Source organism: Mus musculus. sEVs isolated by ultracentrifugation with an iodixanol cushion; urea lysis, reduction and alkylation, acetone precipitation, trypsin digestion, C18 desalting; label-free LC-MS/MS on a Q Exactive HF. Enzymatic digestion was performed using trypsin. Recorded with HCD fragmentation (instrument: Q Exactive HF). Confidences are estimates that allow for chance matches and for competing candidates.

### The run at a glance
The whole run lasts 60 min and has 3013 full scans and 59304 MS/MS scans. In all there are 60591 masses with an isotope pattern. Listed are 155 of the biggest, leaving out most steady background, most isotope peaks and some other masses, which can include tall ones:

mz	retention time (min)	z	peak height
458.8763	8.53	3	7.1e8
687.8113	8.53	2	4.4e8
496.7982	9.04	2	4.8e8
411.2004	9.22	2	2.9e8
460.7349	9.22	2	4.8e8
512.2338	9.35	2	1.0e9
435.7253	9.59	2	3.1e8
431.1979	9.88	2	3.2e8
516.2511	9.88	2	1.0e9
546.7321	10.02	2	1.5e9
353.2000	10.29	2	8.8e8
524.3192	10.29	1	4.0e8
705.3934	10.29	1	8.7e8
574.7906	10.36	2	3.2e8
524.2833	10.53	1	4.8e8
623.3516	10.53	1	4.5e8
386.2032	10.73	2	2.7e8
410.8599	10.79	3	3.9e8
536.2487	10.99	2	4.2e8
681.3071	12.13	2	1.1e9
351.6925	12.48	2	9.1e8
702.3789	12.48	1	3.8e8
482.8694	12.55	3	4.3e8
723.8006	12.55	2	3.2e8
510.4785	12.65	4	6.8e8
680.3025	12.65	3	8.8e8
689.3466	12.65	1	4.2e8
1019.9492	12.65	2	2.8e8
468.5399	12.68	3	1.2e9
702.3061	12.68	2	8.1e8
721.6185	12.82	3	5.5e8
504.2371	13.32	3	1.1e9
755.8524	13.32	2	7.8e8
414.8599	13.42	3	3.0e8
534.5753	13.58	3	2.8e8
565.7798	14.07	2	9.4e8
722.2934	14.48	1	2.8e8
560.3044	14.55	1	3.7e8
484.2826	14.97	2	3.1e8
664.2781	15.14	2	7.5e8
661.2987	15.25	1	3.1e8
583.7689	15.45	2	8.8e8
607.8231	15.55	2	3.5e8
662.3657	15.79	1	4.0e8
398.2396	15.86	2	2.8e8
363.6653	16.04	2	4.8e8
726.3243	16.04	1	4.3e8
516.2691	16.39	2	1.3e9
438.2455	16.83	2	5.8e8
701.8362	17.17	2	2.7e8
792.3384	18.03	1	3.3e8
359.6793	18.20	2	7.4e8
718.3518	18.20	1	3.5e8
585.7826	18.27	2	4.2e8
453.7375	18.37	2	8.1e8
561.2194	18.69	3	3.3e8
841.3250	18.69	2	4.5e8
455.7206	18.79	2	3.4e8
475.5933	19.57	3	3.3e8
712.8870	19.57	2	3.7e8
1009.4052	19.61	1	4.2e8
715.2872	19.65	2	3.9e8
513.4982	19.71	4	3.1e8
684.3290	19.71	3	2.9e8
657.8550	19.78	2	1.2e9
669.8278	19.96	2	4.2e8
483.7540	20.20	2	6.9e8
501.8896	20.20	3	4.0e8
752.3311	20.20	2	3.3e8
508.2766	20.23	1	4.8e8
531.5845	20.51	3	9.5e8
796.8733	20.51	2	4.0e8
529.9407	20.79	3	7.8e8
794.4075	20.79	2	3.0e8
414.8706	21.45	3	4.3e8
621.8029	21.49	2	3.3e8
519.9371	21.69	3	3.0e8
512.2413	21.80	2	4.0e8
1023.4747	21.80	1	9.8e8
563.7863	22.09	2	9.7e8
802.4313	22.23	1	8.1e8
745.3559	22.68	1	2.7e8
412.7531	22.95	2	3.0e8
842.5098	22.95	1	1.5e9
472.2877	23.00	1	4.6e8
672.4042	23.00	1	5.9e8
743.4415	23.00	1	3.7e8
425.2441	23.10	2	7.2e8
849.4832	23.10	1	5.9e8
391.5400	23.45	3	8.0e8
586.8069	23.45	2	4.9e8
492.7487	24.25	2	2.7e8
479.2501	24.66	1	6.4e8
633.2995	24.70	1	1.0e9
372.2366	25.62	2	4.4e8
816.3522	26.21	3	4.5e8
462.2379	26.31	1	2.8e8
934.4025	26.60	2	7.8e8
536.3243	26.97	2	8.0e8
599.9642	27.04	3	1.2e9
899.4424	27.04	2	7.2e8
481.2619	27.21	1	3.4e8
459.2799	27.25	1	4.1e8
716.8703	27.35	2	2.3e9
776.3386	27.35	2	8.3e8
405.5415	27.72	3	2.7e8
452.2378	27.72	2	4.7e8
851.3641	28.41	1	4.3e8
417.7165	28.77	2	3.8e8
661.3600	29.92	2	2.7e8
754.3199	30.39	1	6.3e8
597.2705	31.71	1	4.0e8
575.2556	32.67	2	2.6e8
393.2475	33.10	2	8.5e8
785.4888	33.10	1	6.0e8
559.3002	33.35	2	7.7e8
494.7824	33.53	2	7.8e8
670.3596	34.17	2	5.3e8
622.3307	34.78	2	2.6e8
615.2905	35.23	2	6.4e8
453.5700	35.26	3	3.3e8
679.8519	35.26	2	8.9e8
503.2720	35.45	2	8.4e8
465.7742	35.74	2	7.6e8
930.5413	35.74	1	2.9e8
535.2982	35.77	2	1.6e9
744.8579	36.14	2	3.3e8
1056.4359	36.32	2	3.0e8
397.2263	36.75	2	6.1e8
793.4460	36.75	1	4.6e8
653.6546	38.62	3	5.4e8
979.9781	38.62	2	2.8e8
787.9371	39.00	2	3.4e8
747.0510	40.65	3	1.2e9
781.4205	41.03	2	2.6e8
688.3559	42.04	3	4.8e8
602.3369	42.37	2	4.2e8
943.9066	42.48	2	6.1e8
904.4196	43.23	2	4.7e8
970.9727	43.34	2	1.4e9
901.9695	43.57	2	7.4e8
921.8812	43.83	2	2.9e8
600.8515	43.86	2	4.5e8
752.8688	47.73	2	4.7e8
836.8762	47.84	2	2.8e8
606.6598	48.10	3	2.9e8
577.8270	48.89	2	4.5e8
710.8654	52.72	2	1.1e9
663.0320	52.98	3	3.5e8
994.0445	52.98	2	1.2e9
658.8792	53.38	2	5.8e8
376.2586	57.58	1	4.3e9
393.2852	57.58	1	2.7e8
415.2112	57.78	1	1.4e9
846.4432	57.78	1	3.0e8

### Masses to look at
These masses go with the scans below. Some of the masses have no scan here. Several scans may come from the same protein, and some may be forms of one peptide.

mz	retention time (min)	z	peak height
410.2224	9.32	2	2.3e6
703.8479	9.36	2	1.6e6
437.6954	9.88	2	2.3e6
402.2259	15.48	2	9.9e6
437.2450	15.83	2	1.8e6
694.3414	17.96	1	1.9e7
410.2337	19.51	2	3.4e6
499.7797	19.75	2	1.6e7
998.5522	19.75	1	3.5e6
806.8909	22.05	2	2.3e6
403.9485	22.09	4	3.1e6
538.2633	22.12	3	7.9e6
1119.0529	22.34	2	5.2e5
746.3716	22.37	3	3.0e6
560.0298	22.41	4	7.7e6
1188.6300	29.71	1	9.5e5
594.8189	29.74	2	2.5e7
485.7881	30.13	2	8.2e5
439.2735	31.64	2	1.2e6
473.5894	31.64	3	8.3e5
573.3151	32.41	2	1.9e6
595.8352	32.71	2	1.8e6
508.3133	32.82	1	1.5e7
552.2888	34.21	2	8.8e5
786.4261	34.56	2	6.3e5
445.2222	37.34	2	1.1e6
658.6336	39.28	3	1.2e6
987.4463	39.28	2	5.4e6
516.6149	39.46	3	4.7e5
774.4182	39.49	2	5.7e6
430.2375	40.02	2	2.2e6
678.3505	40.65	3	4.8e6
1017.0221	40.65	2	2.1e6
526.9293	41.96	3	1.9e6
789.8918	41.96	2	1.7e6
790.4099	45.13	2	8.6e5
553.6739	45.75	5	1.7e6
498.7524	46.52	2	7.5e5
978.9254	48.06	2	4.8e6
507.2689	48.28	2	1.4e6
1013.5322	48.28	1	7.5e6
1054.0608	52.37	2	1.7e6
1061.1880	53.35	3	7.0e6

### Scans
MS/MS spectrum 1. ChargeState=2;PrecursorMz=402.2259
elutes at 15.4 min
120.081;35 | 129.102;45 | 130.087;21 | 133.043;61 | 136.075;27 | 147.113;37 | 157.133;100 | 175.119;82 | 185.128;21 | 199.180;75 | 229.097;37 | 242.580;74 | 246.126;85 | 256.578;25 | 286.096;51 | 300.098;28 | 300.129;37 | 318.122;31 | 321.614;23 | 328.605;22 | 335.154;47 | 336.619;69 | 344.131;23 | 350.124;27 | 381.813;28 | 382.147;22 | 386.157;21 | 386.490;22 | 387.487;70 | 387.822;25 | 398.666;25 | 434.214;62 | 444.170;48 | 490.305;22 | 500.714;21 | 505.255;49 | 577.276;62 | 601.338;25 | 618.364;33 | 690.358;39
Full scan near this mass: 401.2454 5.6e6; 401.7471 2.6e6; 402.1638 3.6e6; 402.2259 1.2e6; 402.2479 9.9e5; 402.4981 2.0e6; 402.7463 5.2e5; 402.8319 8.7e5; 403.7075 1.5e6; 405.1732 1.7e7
Matched peaks: 147.113 = y1 +K, 577.276 = y5, 690.358 = y6 +L, 129.102 = y1-18, 130.087 = y1-17, 199.180 = a2
Top candidate: LLNNAMK
Probability correct: 0.70
Alternatives: something else (prob. 0.30)

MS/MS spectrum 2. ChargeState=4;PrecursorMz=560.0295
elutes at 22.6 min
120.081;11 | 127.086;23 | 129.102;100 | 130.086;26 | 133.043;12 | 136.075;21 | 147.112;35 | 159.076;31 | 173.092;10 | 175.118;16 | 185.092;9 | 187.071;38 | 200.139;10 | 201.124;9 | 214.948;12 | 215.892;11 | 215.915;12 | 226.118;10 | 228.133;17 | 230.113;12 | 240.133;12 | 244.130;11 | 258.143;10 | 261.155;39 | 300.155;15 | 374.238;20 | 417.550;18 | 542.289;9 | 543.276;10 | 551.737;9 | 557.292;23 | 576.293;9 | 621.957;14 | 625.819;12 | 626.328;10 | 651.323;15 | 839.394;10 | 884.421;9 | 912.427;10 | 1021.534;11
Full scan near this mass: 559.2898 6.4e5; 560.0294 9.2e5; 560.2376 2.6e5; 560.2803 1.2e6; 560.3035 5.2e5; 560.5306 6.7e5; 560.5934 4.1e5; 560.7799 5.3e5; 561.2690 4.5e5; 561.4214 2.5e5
Matched peaks: 147.112 = y1 +K, 374.238 = y3 +VQ, 557.292 = y9(2+), 625.819 = y10(2+) +H, 417.550 = y10(3+), 912.427 = y15(2+), 651.323 = y16(3+) +K, 187.071 = b2 +DA, 543.276 = b5 +VKE, 621.957 = b16(3+), 129.102 = y1-18, 130.086 = y1-17, 839.394 = y14-17(2+), 159.076 = a2, 258.143 = a3
Top candidate: DAVKEEDSLHWQRPGDVQK
Probability correct: 0.90

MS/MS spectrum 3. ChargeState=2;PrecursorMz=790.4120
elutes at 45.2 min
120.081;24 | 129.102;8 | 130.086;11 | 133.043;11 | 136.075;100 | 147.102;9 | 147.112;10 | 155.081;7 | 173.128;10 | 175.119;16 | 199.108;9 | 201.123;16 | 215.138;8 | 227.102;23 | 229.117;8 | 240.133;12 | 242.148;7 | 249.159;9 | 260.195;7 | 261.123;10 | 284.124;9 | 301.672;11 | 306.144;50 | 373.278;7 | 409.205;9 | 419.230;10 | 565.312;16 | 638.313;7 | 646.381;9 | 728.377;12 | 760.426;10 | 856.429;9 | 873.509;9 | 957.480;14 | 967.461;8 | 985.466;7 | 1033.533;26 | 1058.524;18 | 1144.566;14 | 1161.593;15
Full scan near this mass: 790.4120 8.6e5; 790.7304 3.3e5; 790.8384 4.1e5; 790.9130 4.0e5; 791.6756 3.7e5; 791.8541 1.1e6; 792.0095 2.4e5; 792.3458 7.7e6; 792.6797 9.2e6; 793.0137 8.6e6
Matched peaks: 147.112 = y1 +K, 260.195 = y2 +L, 373.278 = y3 +L, 646.381 = y6 +SAD, 760.426 = y7 +N, 873.509 = y8 +L, 1033.533 = y9 +C(+57.02), 1161.593 = y10 +Q, 306.144 = b3 +AAY, 419.230 = b4 +L, 129.102 = y1-18, 130.086 = y1-17, 1144.566 = y10-17, 201.123 = int(DL-28), 229.117 = int(DL), 242.148 = int(LQ), 133.043 = imm C(cam), 136.075 = imm Y
Top candidate: AAYLQC(+57.02)LNSADLLK
Probability correct: 0.99

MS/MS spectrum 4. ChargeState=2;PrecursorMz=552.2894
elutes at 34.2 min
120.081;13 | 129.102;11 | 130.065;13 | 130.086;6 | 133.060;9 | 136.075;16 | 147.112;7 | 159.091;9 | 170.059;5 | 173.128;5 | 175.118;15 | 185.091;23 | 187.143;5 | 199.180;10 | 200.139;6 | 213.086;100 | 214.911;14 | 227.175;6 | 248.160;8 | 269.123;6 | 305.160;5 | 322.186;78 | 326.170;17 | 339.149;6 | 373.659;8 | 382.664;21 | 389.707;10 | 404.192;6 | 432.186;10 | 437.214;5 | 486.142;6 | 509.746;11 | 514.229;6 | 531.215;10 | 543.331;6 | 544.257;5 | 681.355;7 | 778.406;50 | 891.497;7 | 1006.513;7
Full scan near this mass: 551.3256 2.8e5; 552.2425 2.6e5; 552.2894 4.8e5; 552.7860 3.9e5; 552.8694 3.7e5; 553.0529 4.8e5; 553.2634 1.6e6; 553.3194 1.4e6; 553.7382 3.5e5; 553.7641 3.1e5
Matched peaks: 147.112 = y1 +K, 248.160 = y2 +T, 681.355 = y6, 778.406 = y7 +P, 389.707 = y7(2+), 891.497 = y8 +L, 1006.513 = y9 +D, 213.086 = b2 +PD, 326.170 = b3 +L, 129.102 = y1-18, 130.086 = y1-17, 185.091 = a2, 269.123 = int(PGN), 432.186 = int(PGNY), 136.075 = imm Y
Top candidate: PDLPGNYVTK
Probability correct: 0.99

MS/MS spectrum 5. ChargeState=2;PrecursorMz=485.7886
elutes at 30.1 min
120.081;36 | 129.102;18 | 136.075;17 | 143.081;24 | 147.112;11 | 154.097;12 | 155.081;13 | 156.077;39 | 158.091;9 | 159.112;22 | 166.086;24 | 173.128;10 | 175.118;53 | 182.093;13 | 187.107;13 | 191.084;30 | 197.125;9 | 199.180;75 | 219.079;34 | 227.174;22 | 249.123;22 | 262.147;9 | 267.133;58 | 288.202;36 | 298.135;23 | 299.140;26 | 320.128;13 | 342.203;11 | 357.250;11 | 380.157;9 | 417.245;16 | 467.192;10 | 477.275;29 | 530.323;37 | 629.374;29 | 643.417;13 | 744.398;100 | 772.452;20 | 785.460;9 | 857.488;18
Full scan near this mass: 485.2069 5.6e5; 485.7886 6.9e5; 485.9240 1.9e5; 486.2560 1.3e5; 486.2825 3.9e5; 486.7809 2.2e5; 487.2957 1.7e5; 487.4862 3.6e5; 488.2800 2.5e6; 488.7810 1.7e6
Matched peaks: 175.118 = y1 +R, 288.202 = y2 +I, 629.374 = y5 +VQN, 744.398 = y6 +D, 857.488 = y7 +L, 227.174 = b2 +LL, 342.203 = b3 +D, 158.091 = y1-17, 199.180 = a2, 477.275 = precursor-17(2+)
Top candidate: LLDVQNIR
Probability correct: 0.98

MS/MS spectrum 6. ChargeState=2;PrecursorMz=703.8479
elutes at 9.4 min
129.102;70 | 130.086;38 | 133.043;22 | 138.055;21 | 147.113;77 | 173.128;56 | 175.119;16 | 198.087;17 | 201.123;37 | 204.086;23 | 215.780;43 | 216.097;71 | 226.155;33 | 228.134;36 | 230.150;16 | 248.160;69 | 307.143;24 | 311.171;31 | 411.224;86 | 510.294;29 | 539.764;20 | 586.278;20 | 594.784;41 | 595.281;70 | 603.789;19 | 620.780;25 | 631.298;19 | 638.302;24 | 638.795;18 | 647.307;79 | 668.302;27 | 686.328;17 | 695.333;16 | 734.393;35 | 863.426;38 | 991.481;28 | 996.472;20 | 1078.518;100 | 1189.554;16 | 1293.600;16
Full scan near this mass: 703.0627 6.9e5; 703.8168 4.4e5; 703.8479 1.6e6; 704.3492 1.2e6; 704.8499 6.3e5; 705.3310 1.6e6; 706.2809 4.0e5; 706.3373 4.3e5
Matched peaks: 147.113 = y1 +K, 248.160 = y2 +T, 411.224 = y3 +Y, 510.294 = y4 +V, 734.393 = y6 +SH, 863.426 = y7 +E, 991.481 = y8 +Q, 1078.518 = y9 +S, 539.764 = y9(2+), 603.789 = y10(2+) +Q, 1293.600 = y11 +S, 647.307 = y11(2+), 201.123 = b2 +IS, 996.472 = b9, 129.102 = y1-18, 130.086 = y1-17, 230.150 = y2-18, 1189.554 = y10-17, 594.784 = y10-18(2+), 595.281 = y10-17(2+), 638.302 = y11-18(2+), 638.795 = y11-17(2+), 311.171 = b3-18, 173.128 = a2, 695.333 = precursor-17(2+), 198.087 = int(SQ-18), 216.097 = int(SQ)
Top candidate: ISQSQESHVYTK
Probability correct: 0.99

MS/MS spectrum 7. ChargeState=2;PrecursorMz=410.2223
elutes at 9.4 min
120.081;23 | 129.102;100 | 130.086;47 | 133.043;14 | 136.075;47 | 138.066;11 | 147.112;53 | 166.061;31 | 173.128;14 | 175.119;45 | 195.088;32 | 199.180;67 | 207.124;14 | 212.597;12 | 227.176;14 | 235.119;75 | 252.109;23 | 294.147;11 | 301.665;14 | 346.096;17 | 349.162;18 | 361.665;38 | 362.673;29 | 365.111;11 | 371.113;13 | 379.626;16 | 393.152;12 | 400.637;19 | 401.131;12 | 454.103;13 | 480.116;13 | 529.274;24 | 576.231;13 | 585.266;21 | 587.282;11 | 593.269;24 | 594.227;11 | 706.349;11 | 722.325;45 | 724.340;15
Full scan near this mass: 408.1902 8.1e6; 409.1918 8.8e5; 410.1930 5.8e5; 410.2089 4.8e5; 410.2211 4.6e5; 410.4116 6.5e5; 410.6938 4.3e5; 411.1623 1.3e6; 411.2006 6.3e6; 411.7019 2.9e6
Matched peaks: 147.112 = y1 +K, 294.147 = y2 +M(+15.99), 593.269 = y5 +NNA, 706.349 = y6 +L, 227.176 = b2 +LL, 129.102 = y1-18, 130.086 = y1-17, 529.274 = y5-64, 199.180 = a2
Top candidate: LLNNAM(+15.99)K
Probability correct: 0.98

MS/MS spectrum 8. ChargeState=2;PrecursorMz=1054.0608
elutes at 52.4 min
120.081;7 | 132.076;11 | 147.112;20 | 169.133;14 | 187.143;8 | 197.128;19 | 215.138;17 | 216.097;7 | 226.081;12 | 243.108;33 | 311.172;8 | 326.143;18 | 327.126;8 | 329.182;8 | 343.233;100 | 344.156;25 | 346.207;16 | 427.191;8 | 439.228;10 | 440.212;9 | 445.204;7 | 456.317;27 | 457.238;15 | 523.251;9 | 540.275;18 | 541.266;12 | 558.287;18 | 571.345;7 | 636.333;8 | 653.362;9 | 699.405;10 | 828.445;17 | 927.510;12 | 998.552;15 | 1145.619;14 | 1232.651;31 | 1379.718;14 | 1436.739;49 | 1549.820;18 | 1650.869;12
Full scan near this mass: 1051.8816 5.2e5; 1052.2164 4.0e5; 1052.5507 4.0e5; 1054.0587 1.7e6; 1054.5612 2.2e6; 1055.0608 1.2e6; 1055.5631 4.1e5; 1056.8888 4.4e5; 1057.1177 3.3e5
Matched peaks: 147.112 = y1 +K, 343.233 = y3 +PV, 456.317 = y4 +I, 571.345 = y5 +D, 699.405 = y6 +Q, 828.445 = y7 +E, 927.510 = y8 +V, 998.552 = y9 +A, 1145.619 = y10 +F, 1232.651 = y11 +S, 1379.718 = y12 +F, 1436.739 = y13 +G, 1549.820 = y14 +L, 1650.869 = y15 +T, 215.138 = b2 +LT, 329.182 = b3 +N, 457.238 = b4 +Q, 558.287 = b5 +T, 197.128 = b2-18, 311.172 = b3-18, 439.228 = b4-18, 440.212 = b4-17, 540.275 = b5-18, 541.266 = b5-17, 653.362 = b6-18, 187.143 = a2, 216.097 = int(TN), 243.108 = int(NQ), 326.143 = int(TNQ-18), 344.156 = int(TNQ), 445.204 = int(TNQT), 120.081 = imm F
Top candidate: LTNQTLGFSFAVEQDIPVK
Probability correct: 0.99

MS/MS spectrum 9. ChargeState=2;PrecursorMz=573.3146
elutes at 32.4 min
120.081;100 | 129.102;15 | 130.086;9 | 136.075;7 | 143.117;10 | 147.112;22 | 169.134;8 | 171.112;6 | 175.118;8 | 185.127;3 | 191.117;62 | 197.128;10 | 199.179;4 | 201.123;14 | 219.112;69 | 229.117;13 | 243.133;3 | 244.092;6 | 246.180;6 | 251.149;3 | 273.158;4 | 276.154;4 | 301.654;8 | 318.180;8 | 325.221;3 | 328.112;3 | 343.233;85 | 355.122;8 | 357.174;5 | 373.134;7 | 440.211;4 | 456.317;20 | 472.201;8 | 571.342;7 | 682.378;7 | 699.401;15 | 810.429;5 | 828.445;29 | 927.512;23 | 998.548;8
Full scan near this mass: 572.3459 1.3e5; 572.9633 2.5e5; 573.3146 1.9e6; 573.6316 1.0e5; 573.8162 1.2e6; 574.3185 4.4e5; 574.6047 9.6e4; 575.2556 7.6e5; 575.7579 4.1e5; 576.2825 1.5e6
Against scan 8, the neutral mass is about 961.49 Da lighter. Shared peaks include that scan's y1, y3, y4, y5, y6, y7, y8 and y9.
Matched peaks: 147.112 = y1 +K, 246.180 = y2 +V, 343.233 = y3 +P, 456.317 = y4 +I, 571.342 = y5 +D, 699.401 = y6 +Q, 828.445 = y7 +E, 927.512 = y8 +V, 998.548 = y9 +A, 219.112 = b2 +FA, 318.180 = b3 +V, 129.102 = y1-18, 130.086 = y1-17, 325.221 = y3-18, 682.378 = y6-17, 810.429 = y7-18, 191.117 = a2, 143.117 = int(AV-28), 169.134 = int(PV-28), 171.112 = int(AV), 197.128 = int(PV), 201.123 = int(VE-28), 229.117 = int(VE), 244.092 = int(QD), 355.122 = int(EQD-18), 357.174 = int(VEQ), 373.134 = int(EQD), 472.201 = int(VEQD), 120.081 = imm F
Top candidate: FAVEQDIPVK
Probability correct: 0.99

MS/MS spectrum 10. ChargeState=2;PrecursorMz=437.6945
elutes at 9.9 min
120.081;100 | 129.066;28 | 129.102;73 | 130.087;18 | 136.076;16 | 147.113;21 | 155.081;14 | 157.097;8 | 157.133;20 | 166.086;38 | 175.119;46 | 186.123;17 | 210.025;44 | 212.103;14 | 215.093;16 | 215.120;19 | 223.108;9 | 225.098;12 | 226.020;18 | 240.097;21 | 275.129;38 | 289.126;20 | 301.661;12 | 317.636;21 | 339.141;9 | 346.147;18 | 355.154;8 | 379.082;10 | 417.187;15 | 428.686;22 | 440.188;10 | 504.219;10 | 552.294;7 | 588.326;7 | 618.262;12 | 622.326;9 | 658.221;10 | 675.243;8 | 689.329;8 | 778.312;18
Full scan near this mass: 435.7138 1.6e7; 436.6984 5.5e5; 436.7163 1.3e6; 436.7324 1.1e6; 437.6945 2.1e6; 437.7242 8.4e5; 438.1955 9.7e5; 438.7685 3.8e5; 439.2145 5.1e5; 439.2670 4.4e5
Matched peaks: 166.086 = y1 +F, 223.108 = y2 +G, 417.187 = y4 +HG, 504.219 = y5 +S, 618.262 = y6 +N, 355.154 = b7(2+), 240.097 = b2-17, 440.188 = b4-18, 289.126 = b5-18(2+), 317.636 = b6-18(2+), 346.147 = b7-18(2+), 428.686 = precursor-18(2+), 339.141 = int(NSH), 120.081 = imm F
Top candidate: QQNSHGGF
Probability correct: 0.99

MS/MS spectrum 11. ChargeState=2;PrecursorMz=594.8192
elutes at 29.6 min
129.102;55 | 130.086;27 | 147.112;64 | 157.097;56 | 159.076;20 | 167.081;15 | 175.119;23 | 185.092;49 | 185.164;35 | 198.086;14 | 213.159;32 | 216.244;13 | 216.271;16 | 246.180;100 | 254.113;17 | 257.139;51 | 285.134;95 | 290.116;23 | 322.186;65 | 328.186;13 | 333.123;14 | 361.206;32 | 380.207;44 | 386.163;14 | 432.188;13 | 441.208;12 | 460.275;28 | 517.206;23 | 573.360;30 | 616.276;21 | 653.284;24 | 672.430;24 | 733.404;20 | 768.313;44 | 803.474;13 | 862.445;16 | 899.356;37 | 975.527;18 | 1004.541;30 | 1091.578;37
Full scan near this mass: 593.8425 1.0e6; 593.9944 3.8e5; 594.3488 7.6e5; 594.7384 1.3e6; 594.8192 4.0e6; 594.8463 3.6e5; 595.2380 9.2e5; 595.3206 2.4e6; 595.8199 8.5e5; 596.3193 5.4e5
Matched peaks: 147.112 = y1 +K, 246.180 = y2 +V, 361.206 = y3 +D, 460.275 = y4 +V, 573.360 = y5 +I, 672.430 = y6 +V, 803.474 = y7 +M, 1004.541 = y9 +SN, 1091.578 = y10 +S, 185.092 = b2 +PS, 386.163 = b4 +SN, 517.206 = b5 +M, 616.276 = b6 +V, 129.102 = y1-18, 130.086 = y1-17, 167.081 = b2-18, 254.113 = b3-18, 157.097 = a2, 185.164 = int(VI-28), 213.159 = int(VI), 328.186 = int(IVD), 333.123 = int(SNM), 432.188 = int(SNMV)
Top candidate: PSSNMVIVDVK
Probability correct: 0.99

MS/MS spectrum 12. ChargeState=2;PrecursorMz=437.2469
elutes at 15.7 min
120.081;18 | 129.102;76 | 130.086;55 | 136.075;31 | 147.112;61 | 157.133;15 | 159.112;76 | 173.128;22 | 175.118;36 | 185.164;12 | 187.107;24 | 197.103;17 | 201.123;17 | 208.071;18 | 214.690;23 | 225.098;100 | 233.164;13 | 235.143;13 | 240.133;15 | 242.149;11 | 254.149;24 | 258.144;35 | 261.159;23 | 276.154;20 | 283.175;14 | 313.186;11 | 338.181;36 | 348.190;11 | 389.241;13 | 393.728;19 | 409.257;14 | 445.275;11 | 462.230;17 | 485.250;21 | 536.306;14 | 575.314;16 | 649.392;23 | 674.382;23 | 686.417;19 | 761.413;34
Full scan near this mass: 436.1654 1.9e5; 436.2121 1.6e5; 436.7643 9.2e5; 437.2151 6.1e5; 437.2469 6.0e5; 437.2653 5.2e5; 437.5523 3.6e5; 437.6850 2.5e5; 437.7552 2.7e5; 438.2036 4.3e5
Matched peaks: 147.112 = y1 +K, 276.154 = y2 +E, 389.241 = y3 +I, 536.306 = y4 +F, 649.392 = y5 +I, 393.728 = y6(2+) +H, 225.098 = b2 +SH, 338.181 = b3 +I, 485.250 = b4 +F, 129.102 = y1-18, 130.086 = y1-17, 258.144 = y2-18, 197.103 = a2, 233.164 = int(IF-28), 261.159 = int(IF), 120.081 = imm F
Top candidate: SHIFIEK
Probability correct: 0.99

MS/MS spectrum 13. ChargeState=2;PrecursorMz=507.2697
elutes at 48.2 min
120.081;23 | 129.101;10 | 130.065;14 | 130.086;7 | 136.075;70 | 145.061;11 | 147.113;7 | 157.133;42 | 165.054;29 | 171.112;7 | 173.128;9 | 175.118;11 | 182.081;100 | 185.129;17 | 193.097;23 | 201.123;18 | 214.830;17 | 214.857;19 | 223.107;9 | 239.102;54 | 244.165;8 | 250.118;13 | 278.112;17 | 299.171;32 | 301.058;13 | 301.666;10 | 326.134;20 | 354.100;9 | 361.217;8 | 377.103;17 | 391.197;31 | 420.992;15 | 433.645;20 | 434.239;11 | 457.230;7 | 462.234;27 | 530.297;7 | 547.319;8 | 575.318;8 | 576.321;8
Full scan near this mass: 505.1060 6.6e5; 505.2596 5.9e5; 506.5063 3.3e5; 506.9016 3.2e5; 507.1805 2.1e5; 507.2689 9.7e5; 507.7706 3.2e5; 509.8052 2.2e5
Matched peaks: 182.081 = y1 +Y, 239.102 = y2 +G, 326.134 = y3 +S, 185.129 = b2 +AI, 299.171 = b3 +N, 462.234 = b4 +Y, 575.318 = b5 +L, 157.133 = a2, 434.239 = a4, 547.319 = a5, 145.061 = int(SG), 173.128 = int(IS-28), 201.123 = int(IS), 250.118 = int(NY-28), 278.112 = int(NY), 391.197 = int(INY), 136.075 = imm Y
Top candidate: AINYLISGY
Probability correct: 0.99

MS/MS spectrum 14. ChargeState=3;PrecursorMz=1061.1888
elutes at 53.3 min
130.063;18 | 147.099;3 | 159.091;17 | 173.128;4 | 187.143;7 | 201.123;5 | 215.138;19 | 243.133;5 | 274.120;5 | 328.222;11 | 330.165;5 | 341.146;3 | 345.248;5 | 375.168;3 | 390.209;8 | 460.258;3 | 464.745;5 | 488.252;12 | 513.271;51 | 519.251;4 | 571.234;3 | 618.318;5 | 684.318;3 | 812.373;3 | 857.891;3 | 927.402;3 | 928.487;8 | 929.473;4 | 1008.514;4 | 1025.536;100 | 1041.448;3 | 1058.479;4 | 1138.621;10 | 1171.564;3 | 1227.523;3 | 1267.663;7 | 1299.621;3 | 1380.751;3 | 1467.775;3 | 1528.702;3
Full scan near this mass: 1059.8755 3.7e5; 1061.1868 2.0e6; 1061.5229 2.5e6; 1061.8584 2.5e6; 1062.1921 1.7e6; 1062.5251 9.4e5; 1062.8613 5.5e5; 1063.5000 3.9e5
Matched peaks: 390.209 = y4, 519.251 = y5 +E, 618.318 = y6 +V, 928.487 = y9 +PNV, 464.745 = y9(2+), 1025.536 = y10 +P, 513.271 = y10(2+), 1138.621 = y11 +L, 1267.663 = y12 +E, 1380.751 = y13 +L, 1467.775 = y14 +S, 215.138 = b2 +TL, 328.222 = b3 +L, 488.252 = b4 +C(+57.02), 1058.479 = b9, 1171.564 = b10 +L, 1299.621 = b11 +Q, 1528.702 = b13 +DN, 1008.514 = y10-17, 1041.448 = b9-17, 187.143 = a2, 460.258 = a4, 173.128 = int(SL-28), 201.123 = int(SL), 243.133 = int(EL), 274.120 = int(LC(+57.02)), 330.165 = int(SLE), 341.146 = int(PQD), 571.234 = int(PQDTE), 684.318 = int(PQDTEL), 159.091 = imm W
Top candidate: TLLC(+57.02)PQDTELQDNWSLELPPNVVEGSAR
Probability correct: 0.99

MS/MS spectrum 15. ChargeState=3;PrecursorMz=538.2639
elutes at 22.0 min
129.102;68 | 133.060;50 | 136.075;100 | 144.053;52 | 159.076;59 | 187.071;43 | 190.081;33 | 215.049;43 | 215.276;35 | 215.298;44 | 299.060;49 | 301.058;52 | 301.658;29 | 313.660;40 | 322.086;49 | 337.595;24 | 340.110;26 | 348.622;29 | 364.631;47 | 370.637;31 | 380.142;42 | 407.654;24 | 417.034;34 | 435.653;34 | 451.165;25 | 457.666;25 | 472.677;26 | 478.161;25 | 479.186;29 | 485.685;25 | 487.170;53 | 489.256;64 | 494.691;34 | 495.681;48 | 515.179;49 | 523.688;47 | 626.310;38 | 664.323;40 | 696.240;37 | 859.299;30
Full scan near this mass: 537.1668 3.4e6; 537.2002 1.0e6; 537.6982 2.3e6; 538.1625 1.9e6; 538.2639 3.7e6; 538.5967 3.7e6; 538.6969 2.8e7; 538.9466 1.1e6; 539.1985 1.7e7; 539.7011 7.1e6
Matched peaks: 489.256 = y3 +WQR, 626.310 = y4 +H, 313.660 = y4(2+), 664.323 = y10(2+), 187.071 = b2 +DA, 159.076 = a2
Top candidate: DAVKEEDSLHWQR
Probability correct: 0.70
Alternatives: something else (prob. 0.30)

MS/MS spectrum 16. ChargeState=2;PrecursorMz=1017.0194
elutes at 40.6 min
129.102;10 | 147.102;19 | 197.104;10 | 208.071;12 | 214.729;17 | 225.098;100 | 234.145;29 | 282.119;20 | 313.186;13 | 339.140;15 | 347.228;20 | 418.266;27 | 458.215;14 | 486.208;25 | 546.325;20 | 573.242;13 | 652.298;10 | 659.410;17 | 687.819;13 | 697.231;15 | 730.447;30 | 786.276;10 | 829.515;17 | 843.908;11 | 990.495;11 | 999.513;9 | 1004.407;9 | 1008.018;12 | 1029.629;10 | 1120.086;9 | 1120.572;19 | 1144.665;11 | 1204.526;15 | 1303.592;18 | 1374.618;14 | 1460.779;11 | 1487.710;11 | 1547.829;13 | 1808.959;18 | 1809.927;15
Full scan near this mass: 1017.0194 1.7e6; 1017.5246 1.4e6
Matched peaks: 234.145 = y2 +SK, 347.228 = y3 +L, 418.266 = y4 +A, 546.325 = y5 +Q, 659.410 = y6 +L, 730.447 = y7 +A, 829.515 = y8 +V, 1029.629 = y10 +TV, 1144.665 = y11 +D, 1547.829 = y15, 225.098 = b2 +SH, 282.119 = b3 +G, 339.140 = b4 +G, 486.208 = b5 +F, 573.242 = b6 +S, 1004.407 = b10, 1204.526 = b12 +TV, 1303.592 = b13 +V, 652.298 = b13(2+), 1374.618 = b14 +A, 687.819 = b14(2+), 1487.710 = b15 +L, 843.908 = b17(2+) +QA, 129.102 = y1-18, 197.104 = a2, 458.215 = a5, 1008.018 = precursor-18(2+), 313.186 = int(ALQ)
Top candidate: SHGGFSSTQDTVVALQALSK
Probability correct: 0.99

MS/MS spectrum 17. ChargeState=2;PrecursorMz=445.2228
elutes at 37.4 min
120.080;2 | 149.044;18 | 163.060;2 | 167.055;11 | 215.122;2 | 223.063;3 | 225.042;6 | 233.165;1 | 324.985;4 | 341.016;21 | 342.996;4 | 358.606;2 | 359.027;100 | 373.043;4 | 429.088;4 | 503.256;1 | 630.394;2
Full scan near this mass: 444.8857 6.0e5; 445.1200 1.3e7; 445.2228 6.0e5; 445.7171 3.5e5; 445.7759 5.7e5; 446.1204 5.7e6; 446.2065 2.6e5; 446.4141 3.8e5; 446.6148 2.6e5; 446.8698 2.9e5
Matched peaks: 503.256 = y4
Top candidate: KEEAEQR
Probability correct: 0.60
Alternatives: something else (prob. 0.40)

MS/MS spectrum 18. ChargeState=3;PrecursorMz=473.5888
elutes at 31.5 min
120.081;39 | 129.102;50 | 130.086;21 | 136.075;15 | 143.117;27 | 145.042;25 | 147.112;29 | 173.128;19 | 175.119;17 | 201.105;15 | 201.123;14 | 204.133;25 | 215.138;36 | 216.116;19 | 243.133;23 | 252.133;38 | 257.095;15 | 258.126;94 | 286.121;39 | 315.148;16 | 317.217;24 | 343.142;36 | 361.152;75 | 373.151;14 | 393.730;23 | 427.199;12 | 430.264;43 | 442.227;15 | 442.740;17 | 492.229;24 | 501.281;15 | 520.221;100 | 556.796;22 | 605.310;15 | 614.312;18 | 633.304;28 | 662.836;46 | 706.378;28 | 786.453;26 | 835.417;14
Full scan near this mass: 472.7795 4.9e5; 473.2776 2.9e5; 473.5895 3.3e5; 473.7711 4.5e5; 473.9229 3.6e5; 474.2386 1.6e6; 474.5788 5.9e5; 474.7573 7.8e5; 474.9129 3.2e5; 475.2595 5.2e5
Matched peaks: 147.112 = y1 +K, 430.264 = y4 +PSV, 786.453 = y7 +PMK, 393.730 = y7(2+), 373.151 = b4, 520.221 = b5 +F, 633.304 = b6 +I, 129.102 = y1-18, 130.086 = y1-17, 252.133 = b3-64, 492.229 = a5, 605.310 = a6, 120.081 = imm F
Top candidate: M(+15.99)VS(-18.01)GFIPMKPSVK
Probability correct: 0.35
Alternatives: something else (prob. 0.65)

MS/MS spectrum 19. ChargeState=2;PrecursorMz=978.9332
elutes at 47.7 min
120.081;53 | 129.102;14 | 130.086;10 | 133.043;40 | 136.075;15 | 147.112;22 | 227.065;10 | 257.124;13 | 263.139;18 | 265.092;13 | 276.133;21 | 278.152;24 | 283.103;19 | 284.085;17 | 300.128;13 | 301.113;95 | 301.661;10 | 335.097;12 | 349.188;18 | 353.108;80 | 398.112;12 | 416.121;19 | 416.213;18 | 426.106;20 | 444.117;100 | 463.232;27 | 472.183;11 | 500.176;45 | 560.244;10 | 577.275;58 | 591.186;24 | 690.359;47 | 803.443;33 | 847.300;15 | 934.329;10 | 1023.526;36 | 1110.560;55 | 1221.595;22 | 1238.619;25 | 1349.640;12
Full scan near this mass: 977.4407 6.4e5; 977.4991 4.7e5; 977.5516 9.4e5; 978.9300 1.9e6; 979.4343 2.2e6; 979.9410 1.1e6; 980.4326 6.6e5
Matched peaks: 147.112 = y1 +K, 278.152 = y2 +M, 349.188 = y3 +A, 463.232 = y4 +N, 577.275 = y5 +N, 690.359 = y6 +L, 803.443 = y7 +L, 1023.526 = y9 +GY, 1110.560 = y10 +S, 1238.619 = y11 +Q, 227.065 = b2 +EN(-17.03), 284.085 = b3 +G, 444.117 = b4 +C(+57.02), 591.186 = b5 +F, 847.300 = b7 +QQ, 934.329 = b8 +S, 129.102 = y1-18, 130.086 = y1-17, 560.244 = y5-17, 1221.595 = y11-17, 1349.640 = y12-17, 426.106 = b4-18, 416.121 = a4, 257.124 = int(QQ), 276.133 = int(FQ), 300.128 = int(NNA), 120.081 = imm F, 133.043 = imm C(cam), 136.075 = imm Y
Top candidate: EN(-17.03)GC(+57.02)FQQSGYLLNNAMK
Probability correct: 0.65
Alternatives: ENGC(+57.02)FQ(-17.03)QSGYLLNNAMK (prob. 0.05); something else (prob. 0.30)
The peaks do not settle the modification site.

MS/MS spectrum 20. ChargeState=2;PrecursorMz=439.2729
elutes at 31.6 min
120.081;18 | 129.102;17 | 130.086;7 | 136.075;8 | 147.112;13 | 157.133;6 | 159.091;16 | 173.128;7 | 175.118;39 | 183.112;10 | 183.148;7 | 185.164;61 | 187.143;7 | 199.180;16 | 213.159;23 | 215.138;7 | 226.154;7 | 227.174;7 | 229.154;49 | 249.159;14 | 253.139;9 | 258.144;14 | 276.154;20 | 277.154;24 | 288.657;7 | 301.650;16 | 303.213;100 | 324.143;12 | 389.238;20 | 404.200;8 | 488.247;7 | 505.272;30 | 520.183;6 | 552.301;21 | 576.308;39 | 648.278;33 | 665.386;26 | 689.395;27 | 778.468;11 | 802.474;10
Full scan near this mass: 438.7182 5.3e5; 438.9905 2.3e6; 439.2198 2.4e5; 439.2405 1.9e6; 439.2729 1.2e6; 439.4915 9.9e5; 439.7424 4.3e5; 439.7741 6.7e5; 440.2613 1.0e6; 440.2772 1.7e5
Matched peaks: 147.112 = y1 +K, 276.154 = y2 +E, 389.238 = y3 +I, 552.301 = y4 +Y, 665.386 = y5 +I, 778.468 = y6 +L, 213.159 = b2 +VL, 129.102 = y1-18, 130.086 = y1-17, 258.144 = y2-18, 185.164 = a2, 136.075 = imm Y
Top candidate: VLIYIEK
Probability correct: 0.99

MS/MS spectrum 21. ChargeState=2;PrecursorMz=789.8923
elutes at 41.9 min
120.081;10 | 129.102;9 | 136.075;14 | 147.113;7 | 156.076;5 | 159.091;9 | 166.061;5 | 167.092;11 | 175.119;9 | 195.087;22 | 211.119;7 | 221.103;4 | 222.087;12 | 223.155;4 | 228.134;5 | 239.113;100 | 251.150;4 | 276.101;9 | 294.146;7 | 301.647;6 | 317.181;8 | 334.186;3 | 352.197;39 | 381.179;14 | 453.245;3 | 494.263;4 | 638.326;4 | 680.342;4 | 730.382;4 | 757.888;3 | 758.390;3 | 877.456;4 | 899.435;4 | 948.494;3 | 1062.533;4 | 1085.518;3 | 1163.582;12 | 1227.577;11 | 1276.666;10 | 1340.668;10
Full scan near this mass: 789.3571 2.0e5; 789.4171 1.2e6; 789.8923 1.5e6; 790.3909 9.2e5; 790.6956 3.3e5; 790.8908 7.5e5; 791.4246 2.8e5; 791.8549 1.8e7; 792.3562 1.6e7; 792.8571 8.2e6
Matched peaks: 147.113 = y1 +K, 294.146 = y2 +M(+15.99), 381.179 = y3 +S, 494.263 = y4 +L, 680.342 = y5 +W, 1227.577 = y10, 1340.668 = y11 +I, 239.113 = b2 +TH, 352.197 = b3 +I, 453.245 = b4 +T, 638.326 = b6 +NA, 899.435 = b8 +FN, 1085.518 = b9 +W, 129.102 = y1-18, 317.181 = y3-64, 730.382 = y6-64, 877.456 = y7-64, 948.494 = y8-64, 1062.533 = y9-64, 1163.582 = y10-64, 1276.666 = y11-64, 221.103 = b2-18, 334.186 = b3-18, 211.119 = a2, 757.888 = precursor-64(2+), 223.155 = int(HI-28), 251.150 = int(HI), 120.081 = imm F, 159.091 = imm W, 758.390 = precursor-64(2+) iso1
Top candidate: THITNAFNWLSM(+15.99)K
Probability correct: 0.99

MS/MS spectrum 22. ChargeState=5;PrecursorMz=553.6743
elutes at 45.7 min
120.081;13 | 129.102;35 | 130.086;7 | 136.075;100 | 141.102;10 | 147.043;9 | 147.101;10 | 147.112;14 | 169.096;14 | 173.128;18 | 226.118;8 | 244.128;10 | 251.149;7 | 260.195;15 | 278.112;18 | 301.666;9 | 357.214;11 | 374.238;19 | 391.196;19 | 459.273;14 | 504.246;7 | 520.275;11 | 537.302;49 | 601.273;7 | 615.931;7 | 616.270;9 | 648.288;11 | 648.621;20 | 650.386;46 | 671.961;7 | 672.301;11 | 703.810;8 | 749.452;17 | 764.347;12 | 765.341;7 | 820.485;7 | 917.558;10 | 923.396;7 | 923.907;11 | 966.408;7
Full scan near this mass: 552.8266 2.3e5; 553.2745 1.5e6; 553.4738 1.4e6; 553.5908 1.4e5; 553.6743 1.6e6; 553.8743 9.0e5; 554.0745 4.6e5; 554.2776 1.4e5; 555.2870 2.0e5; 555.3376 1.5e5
Matched peaks: 147.112 = y1 +K, 260.195 = y2 +L, 374.238 = y3 +N, 537.302 = y4 +Y, 650.386 = y5 +L, 749.452 = y6 +V, 520.275 = b4, 764.347 = b6 +ED, 129.102 = y1-18, 130.086 = y1-17, 357.214 = y3-17, 244.128 = int(DK), 251.149 = int(HL), 278.112 = int(YN), 391.196 = int(LYN), 136.075 = imm Y
Top candidate: YDKIEDMAMM(+15.99)THLHEPGVLYNLK
Probability correct: 0.40
Alternatives: YDKIEDMAM(+15.99)MTHLHEPGVLYNLK (prob. 0.35); YDKIEDM(+15.99)AMMTHLHEPGVLYNLK (prob. 0.15); something else (prob. 0.10)
The peaks do not settle the modification site.

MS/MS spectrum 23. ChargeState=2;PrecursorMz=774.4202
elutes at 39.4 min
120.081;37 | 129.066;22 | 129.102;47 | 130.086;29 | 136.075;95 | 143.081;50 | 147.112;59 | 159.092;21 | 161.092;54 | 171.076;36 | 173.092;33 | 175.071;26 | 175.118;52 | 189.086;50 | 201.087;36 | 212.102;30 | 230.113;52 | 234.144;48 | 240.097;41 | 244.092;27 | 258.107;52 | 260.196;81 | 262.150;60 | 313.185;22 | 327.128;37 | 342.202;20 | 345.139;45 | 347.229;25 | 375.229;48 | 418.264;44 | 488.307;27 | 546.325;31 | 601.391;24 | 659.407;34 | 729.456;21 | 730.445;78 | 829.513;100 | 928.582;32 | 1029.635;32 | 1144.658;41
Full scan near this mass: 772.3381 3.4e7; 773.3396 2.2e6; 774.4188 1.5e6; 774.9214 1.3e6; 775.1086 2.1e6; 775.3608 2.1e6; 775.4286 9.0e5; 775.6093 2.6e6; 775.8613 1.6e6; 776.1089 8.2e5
Compared with scan 16, this peptide measures about 485.20 Da lighter. Shared peaks include scan 16's y3, y4, y5, y6, y7, y8, y10 and y11.
Matched peaks: 147.112 = y1 +K, 234.144 = y2 +S, 347.229 = y3 +L, 418.264 = y4 +A, 546.325 = y5 +Q, 659.407 = y6 +L, 730.445 = y7 +A, 829.513 = y8 +V, 928.582 = y9 +V, 1029.635 = y10 +T, 1144.658 = y11 +D, 175.071 = b2 +SS, 129.102 = y1-18, 130.086 = y1-17, 258.107 = b3-18, 313.185 = int(ALQ), 327.128 = int(TQD-18), 345.139 = int(TQD)
Top candidate: SSTQDTVVALQALSK
Probability correct: 0.99

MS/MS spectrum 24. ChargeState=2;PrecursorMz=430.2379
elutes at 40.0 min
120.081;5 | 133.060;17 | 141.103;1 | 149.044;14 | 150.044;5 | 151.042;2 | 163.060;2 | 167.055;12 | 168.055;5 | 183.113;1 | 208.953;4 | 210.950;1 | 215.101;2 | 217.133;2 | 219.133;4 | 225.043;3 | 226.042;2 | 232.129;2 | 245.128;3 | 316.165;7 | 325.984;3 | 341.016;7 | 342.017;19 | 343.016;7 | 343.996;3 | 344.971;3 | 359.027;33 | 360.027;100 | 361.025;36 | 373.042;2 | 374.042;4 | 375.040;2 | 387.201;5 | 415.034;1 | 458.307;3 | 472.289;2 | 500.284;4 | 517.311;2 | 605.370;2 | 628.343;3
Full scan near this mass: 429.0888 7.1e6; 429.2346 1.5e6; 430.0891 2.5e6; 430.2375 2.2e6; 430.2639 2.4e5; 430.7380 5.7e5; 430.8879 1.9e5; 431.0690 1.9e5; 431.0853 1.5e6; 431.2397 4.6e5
Matched peaks: 133.060 = y1 +N, 232.129 = y2 +V, 316.165 = b3 +APF, 387.201 = b4 +A, 500.284 = b5 +L, 628.343 = b6 +Q, 215.101 = y2-17, 141.103 = a2, 472.289 = a5, 120.081 = imm F
Top candidate: APFALQVN
Probability correct: 0.80
Alternatives: something else (prob. 0.20)

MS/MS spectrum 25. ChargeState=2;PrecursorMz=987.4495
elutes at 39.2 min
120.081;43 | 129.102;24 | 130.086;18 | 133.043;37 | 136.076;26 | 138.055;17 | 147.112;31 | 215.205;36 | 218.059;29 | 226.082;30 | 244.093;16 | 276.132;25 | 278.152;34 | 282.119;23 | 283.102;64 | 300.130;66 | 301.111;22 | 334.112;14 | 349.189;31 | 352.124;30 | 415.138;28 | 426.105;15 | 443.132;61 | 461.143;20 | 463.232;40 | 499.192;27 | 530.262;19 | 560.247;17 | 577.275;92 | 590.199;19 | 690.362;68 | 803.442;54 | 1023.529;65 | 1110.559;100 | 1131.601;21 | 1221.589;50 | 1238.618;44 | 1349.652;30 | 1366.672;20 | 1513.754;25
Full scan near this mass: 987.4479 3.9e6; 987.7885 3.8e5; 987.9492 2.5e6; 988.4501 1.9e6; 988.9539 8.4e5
Matched peaks: 147.112 = y1 +K, 278.152 = y2 +M, 349.189 = y3 +A, 463.232 = y4 +N, 577.275 = y5 +N, 690.362 = y6 +L, 803.442 = y7 +L, 1023.529 = y9 +GY, 1110.559 = y10 +S, 1238.618 = y11 +Q, 1366.672 = y12 +Q, 1513.754 = y13 +F, 244.093 = b2 +EN, 301.111 = b3 +G, 461.143 = b4 +C(+57.02), 129.102 = y1-18, 130.086 = y1-17, 560.247 = y5-17, 1221.589 = y11-17, 1349.652 = y12-17, 226.082 = b2-18, 283.102 = b3-18, 443.132 = b4-18, 590.199 = b5-18, 218.059 = int(GC(+57.02)), 276.132 = int(FQ), 300.130 = int(NNA), 120.081 = imm F, 133.043 = imm C(cam), 136.076 = imm Y
Top candidate: ENGC(+57.02)FQQSGYLLNNAMK
Probability correct: 0.99

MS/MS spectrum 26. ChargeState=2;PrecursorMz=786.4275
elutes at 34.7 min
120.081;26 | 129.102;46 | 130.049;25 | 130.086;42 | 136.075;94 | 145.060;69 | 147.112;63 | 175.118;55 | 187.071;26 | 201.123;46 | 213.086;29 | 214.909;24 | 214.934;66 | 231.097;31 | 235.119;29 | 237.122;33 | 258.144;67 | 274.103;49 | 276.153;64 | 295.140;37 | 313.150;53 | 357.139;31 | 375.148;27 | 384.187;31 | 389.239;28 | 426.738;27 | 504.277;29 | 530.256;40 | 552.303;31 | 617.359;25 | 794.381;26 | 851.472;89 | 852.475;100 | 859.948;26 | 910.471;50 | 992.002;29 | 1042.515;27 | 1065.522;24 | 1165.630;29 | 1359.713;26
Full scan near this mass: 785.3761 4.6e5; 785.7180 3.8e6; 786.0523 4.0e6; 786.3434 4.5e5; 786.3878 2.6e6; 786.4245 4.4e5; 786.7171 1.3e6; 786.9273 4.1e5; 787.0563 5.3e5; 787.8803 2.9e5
Against scan 20, the neutral mass is about 694.31 Da heavier. Shared peaks include that scan's y1, y2, y3 and y4.
Matched peaks: 147.112 = y1 +K, 276.153 = y2 +E, 389.239 = y3 +I, 552.303 = y4 +Y, 794.381 = b7, 129.102 = y1-18, 130.086 = y1-17, 258.144 = y2-18, 201.123 = a2, 136.075 = imm Y
Top candidate: EVNTNHVLIYIEK
Probability correct: 0.90

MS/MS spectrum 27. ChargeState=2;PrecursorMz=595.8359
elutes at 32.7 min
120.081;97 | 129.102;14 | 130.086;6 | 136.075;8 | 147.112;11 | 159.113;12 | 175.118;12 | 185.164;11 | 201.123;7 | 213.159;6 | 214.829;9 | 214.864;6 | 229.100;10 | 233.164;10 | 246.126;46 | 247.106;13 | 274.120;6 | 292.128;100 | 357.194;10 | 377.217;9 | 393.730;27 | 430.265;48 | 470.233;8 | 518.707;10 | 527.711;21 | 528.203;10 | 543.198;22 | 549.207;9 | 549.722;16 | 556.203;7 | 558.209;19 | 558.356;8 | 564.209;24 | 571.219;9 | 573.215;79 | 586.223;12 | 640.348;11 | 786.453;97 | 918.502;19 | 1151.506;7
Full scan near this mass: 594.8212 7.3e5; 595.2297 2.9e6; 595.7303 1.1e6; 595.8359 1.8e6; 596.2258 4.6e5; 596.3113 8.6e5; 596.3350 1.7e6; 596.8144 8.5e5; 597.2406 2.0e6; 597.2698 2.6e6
Matched peaks: 147.112 = y1 +K, 430.265 = y4 +PSV, 558.356 = y5 +K, 786.453 = y7 +PM, 393.730 = y7(2+), 292.128 = b3 +SGF, 129.102 = y1-18, 130.086 = y1-17, 274.120 = b3-18, 229.100 = int(PM), 357.194 = int(PMK), 640.348 = int(PMKPSV), 120.081 = imm F
Top candidate: SGFIPMKPSVK
Probability correct: 0.99

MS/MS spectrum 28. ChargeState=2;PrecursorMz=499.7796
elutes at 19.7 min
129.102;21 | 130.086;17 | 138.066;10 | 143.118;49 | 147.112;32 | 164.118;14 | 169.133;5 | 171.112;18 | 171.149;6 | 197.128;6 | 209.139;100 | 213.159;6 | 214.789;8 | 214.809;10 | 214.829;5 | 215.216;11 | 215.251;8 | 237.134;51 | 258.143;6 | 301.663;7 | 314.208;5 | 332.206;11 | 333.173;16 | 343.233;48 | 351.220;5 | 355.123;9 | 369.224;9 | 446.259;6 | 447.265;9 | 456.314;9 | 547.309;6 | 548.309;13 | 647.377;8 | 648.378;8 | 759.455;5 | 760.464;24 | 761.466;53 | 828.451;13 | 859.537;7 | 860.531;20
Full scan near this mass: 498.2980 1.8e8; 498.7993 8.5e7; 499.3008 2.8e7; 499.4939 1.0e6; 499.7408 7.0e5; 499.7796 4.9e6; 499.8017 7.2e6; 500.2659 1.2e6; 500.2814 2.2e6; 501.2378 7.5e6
Compared with scan 9, this peptide measures about 147.07 Da lighter. The peaks in common include that scan's y1, y3, y4 and y7. Moved by the same mass: that scan's b3 to 171.112 (b2 here).
Matched peaks: 147.112 = y1 +K, 343.233 = y3 +PV, 456.314 = y4 +I, 828.451 = y7 +EQD, 171.112 = b2 +AV, 129.102 = y1-18, 130.086 = y1-17, 143.118 = a2
Top candidate: AVEQDIPVK
Probability correct: 0.98

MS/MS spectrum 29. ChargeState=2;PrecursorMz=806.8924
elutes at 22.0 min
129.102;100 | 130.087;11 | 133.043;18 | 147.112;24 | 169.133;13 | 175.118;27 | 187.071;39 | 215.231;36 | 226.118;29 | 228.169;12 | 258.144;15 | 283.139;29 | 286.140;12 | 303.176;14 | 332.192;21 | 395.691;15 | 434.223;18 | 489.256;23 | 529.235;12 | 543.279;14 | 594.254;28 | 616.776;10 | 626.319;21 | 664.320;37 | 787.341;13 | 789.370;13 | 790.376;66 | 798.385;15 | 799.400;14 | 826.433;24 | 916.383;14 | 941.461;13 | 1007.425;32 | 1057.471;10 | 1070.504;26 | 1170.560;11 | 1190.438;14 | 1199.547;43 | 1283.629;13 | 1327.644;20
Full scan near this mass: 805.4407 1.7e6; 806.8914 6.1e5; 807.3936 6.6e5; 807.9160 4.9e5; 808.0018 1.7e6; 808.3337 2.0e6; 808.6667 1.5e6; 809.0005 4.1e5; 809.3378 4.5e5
Matched peaks: 175.118 = y1 +R, 303.176 = y2 +Q, 489.256 = y3 +W, 626.319 = y4 +H, 826.433 = y6 +SL, 941.461 = y7 +D, 1070.504 = y8 +E, 1199.547 = y9 +E, 1327.644 = y10 +K, 664.320 = y10(2+), 187.071 = b2 +DA, 286.140 = b3 +V, 543.279 = b5 +KE, 787.341 = b7 +ED, 258.144 = a3, 798.385 = precursor-17(2+)
Top candidate: DAVKEEDSLHWQR
Probability correct: 0.99

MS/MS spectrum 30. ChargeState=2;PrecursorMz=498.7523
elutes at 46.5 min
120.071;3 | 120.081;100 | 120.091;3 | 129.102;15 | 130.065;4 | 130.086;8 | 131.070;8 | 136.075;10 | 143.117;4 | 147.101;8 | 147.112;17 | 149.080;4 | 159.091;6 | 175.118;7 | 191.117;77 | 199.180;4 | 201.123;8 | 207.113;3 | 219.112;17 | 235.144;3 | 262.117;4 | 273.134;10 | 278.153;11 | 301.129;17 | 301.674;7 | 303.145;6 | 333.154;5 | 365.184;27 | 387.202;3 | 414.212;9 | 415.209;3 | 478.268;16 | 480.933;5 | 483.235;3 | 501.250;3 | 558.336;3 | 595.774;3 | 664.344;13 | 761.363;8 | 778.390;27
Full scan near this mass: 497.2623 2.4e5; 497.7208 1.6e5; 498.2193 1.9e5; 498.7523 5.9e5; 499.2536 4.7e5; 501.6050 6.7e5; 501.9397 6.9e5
Matched peaks: 147.112 = y1 +K, 278.153 = y2 +M, 365.184 = y3 +S, 478.268 = y4 +L, 664.344 = y5 +W, 778.390 = y6 +N, 219.112 = b2 +AF, 333.154 = b3 +N, 129.102 = y1-18, 130.086 = y1-17, 761.363 = y6-17, 191.117 = a2, 201.123 = int(LS), 262.117 = int(FN), 273.134 = int(NW-28), 301.129 = int(NW), 387.202 = int(WLS), 414.212 = int(NWL), 120.081 = imm F, 159.091 = imm W
Top candidate: AFNWLSMK
Probability correct: 0.99

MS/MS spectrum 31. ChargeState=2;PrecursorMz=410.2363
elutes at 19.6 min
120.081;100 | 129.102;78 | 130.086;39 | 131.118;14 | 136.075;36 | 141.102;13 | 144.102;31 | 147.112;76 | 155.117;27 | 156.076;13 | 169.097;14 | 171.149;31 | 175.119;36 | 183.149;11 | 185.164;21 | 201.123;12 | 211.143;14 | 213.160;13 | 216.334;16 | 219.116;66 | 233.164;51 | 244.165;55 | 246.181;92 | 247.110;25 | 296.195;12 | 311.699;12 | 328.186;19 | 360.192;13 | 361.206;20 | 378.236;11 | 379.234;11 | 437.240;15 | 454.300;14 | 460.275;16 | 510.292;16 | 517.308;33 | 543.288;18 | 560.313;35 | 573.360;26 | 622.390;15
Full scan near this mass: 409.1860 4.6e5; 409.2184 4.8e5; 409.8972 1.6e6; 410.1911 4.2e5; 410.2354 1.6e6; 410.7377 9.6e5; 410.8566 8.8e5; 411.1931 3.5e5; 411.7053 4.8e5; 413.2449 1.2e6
Relative to scan 11, this peptide measures about 369.17 Da lighter. Shared peaks include scan 11's y1, y2, y3, y4 and y5. Shifted by that mass: that scan's b6 to 247.110 (b2 here).
Matched peaks: 147.112 = y1 +K, 246.181 = y2 +V, 361.206 = y3 +D, 460.275 = y4 +V, 573.360 = y5 +I, 247.110 = b2 +M(+15.99)V, 360.192 = b3 +I, 129.102 = y1-18, 130.086 = y1-17, 296.195 = b3-64, 510.292 = b5-64, 219.116 = a2, 378.236 = precursor-64(2+), 328.186 = int(IVD)
Top candidate: M(+15.99)VIVDVK
Probability correct: 0.99

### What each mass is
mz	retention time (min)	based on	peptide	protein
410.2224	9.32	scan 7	LLNNAM(+15.99)K	Pzp (or a close relative)
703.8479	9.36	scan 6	ISQSQESHVYTK	Pzp
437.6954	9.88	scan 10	QQNSHGGF	Pzp (or a close relative)
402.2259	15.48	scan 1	LLNNAMK (uncertain)	Pzp (or a close relative), if the peptide is right
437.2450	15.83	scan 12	SHIFIEK	Pzp
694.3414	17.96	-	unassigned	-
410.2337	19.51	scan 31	M(+15.99)VIVDVK	Pzp
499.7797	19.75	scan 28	AVEQDIPVK	Pzp
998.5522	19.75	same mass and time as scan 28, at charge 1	AVEQDIPVK	Pzp
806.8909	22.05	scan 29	DAVKEEDSLHWQR	Pzp
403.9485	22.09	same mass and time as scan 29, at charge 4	DAVKEEDSLHWQR	Pzp
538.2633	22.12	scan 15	DAVKEEDSLHWQR (uncertain)	Pzp, if the peptide is right
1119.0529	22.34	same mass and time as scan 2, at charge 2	DAVKEEDSLHWQRPGDVQK	Pzp
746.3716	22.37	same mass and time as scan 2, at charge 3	DAVKEEDSLHWQRPGDVQK	Pzp
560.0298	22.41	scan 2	DAVKEEDSLHWQRPGDVQK	Pzp
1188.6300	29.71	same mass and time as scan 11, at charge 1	PSSNMVIVDVK	Pzp
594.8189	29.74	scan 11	PSSNMVIVDVK	Pzp
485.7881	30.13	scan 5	LLDVQNIR	Prom1
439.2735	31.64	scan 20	VLIYIEK	Pzp
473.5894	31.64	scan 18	M(+15.99)VS(-18.01)GFIPMKPSVK (only a guess)	Pzp, if the peptide is right
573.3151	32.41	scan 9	FAVEQDIPVK	Pzp
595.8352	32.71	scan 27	SGFIPMKPSVK	Pzp
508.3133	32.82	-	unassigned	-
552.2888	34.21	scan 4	PDLPGNYVTK	Pzp
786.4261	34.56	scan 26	EVNTNHVLIYIEK	Pzp
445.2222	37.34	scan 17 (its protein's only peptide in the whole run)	KEEAEQR (uncertain)	Incenp, if the peptide is right (rests on one peptide)
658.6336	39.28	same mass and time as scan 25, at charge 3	ENGC(+57.02)FQQSGYLLNNAMK	Pzp
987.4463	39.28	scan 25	ENGC(+57.02)FQQSGYLLNNAMK	Pzp
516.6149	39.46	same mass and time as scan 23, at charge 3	SSTQDTVVALQALSK	Pzp
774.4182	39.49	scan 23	SSTQDTVVALQALSK	Pzp
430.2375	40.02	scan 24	APFALQVN (uncertain)	Pzp, if the peptide is right
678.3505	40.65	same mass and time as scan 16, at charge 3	SHGGFSSTQDTVVALQALSK	Pzp
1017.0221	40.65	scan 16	SHGGFSSTQDTVVALQALSK	Pzp
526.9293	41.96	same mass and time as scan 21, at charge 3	THITNAFNWLSM(+15.99)K	Pzp
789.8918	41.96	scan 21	THITNAFNWLSM(+15.99)K	Pzp
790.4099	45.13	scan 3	AAYLQC(+57.02)LNSADLLK	Myh8
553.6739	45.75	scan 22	YDKIEDMAMM(+15.99)THLHEPGVLYNLK (site uncertain)	Myh8
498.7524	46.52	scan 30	AFNWLSMK	Pzp
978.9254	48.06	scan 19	EN(-17.03)GC(+57.02)FQQSGYLLNNAMK (uncertain)	Pzp, if the peptide is right
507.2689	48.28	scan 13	AINYLISGY	Pzp
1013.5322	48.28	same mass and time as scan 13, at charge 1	AINYLISGY	Pzp
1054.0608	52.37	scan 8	LTNQTLGFSFAVEQDIPVK	Pzp
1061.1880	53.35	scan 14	TLLC(+57.02)PQDTELQDNWSLELPPNVVEGSAR	Pzp

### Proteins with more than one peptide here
- Scans 2, 4, 6, 7, 8, 9, 10, 11, 12, 13, 14, 16, 20, 21, 23, 25, 26, 27, 28, 29, 30 and 31: 22 peptides of Pregnancy zone protein (Pzp, Q61838). These scans cover residues 930-957, 1016-1024, 1067-1086, 1089-1105, 1148-1159, 1185-1203, 1259-1281, 1324-1333, 1393-1403, 1406-1416 and 1428-1459 of its 1495 residues. 2 of the peptides could also come from a close relative. Scans 1, 15, 18, 19 and 24 may belong here too.
- Scans 3 and 22: 2 peptides of Myosin-8 (Myh8, P13542). These scans cover residues 87-109 and 387-400 of its 1937 residues.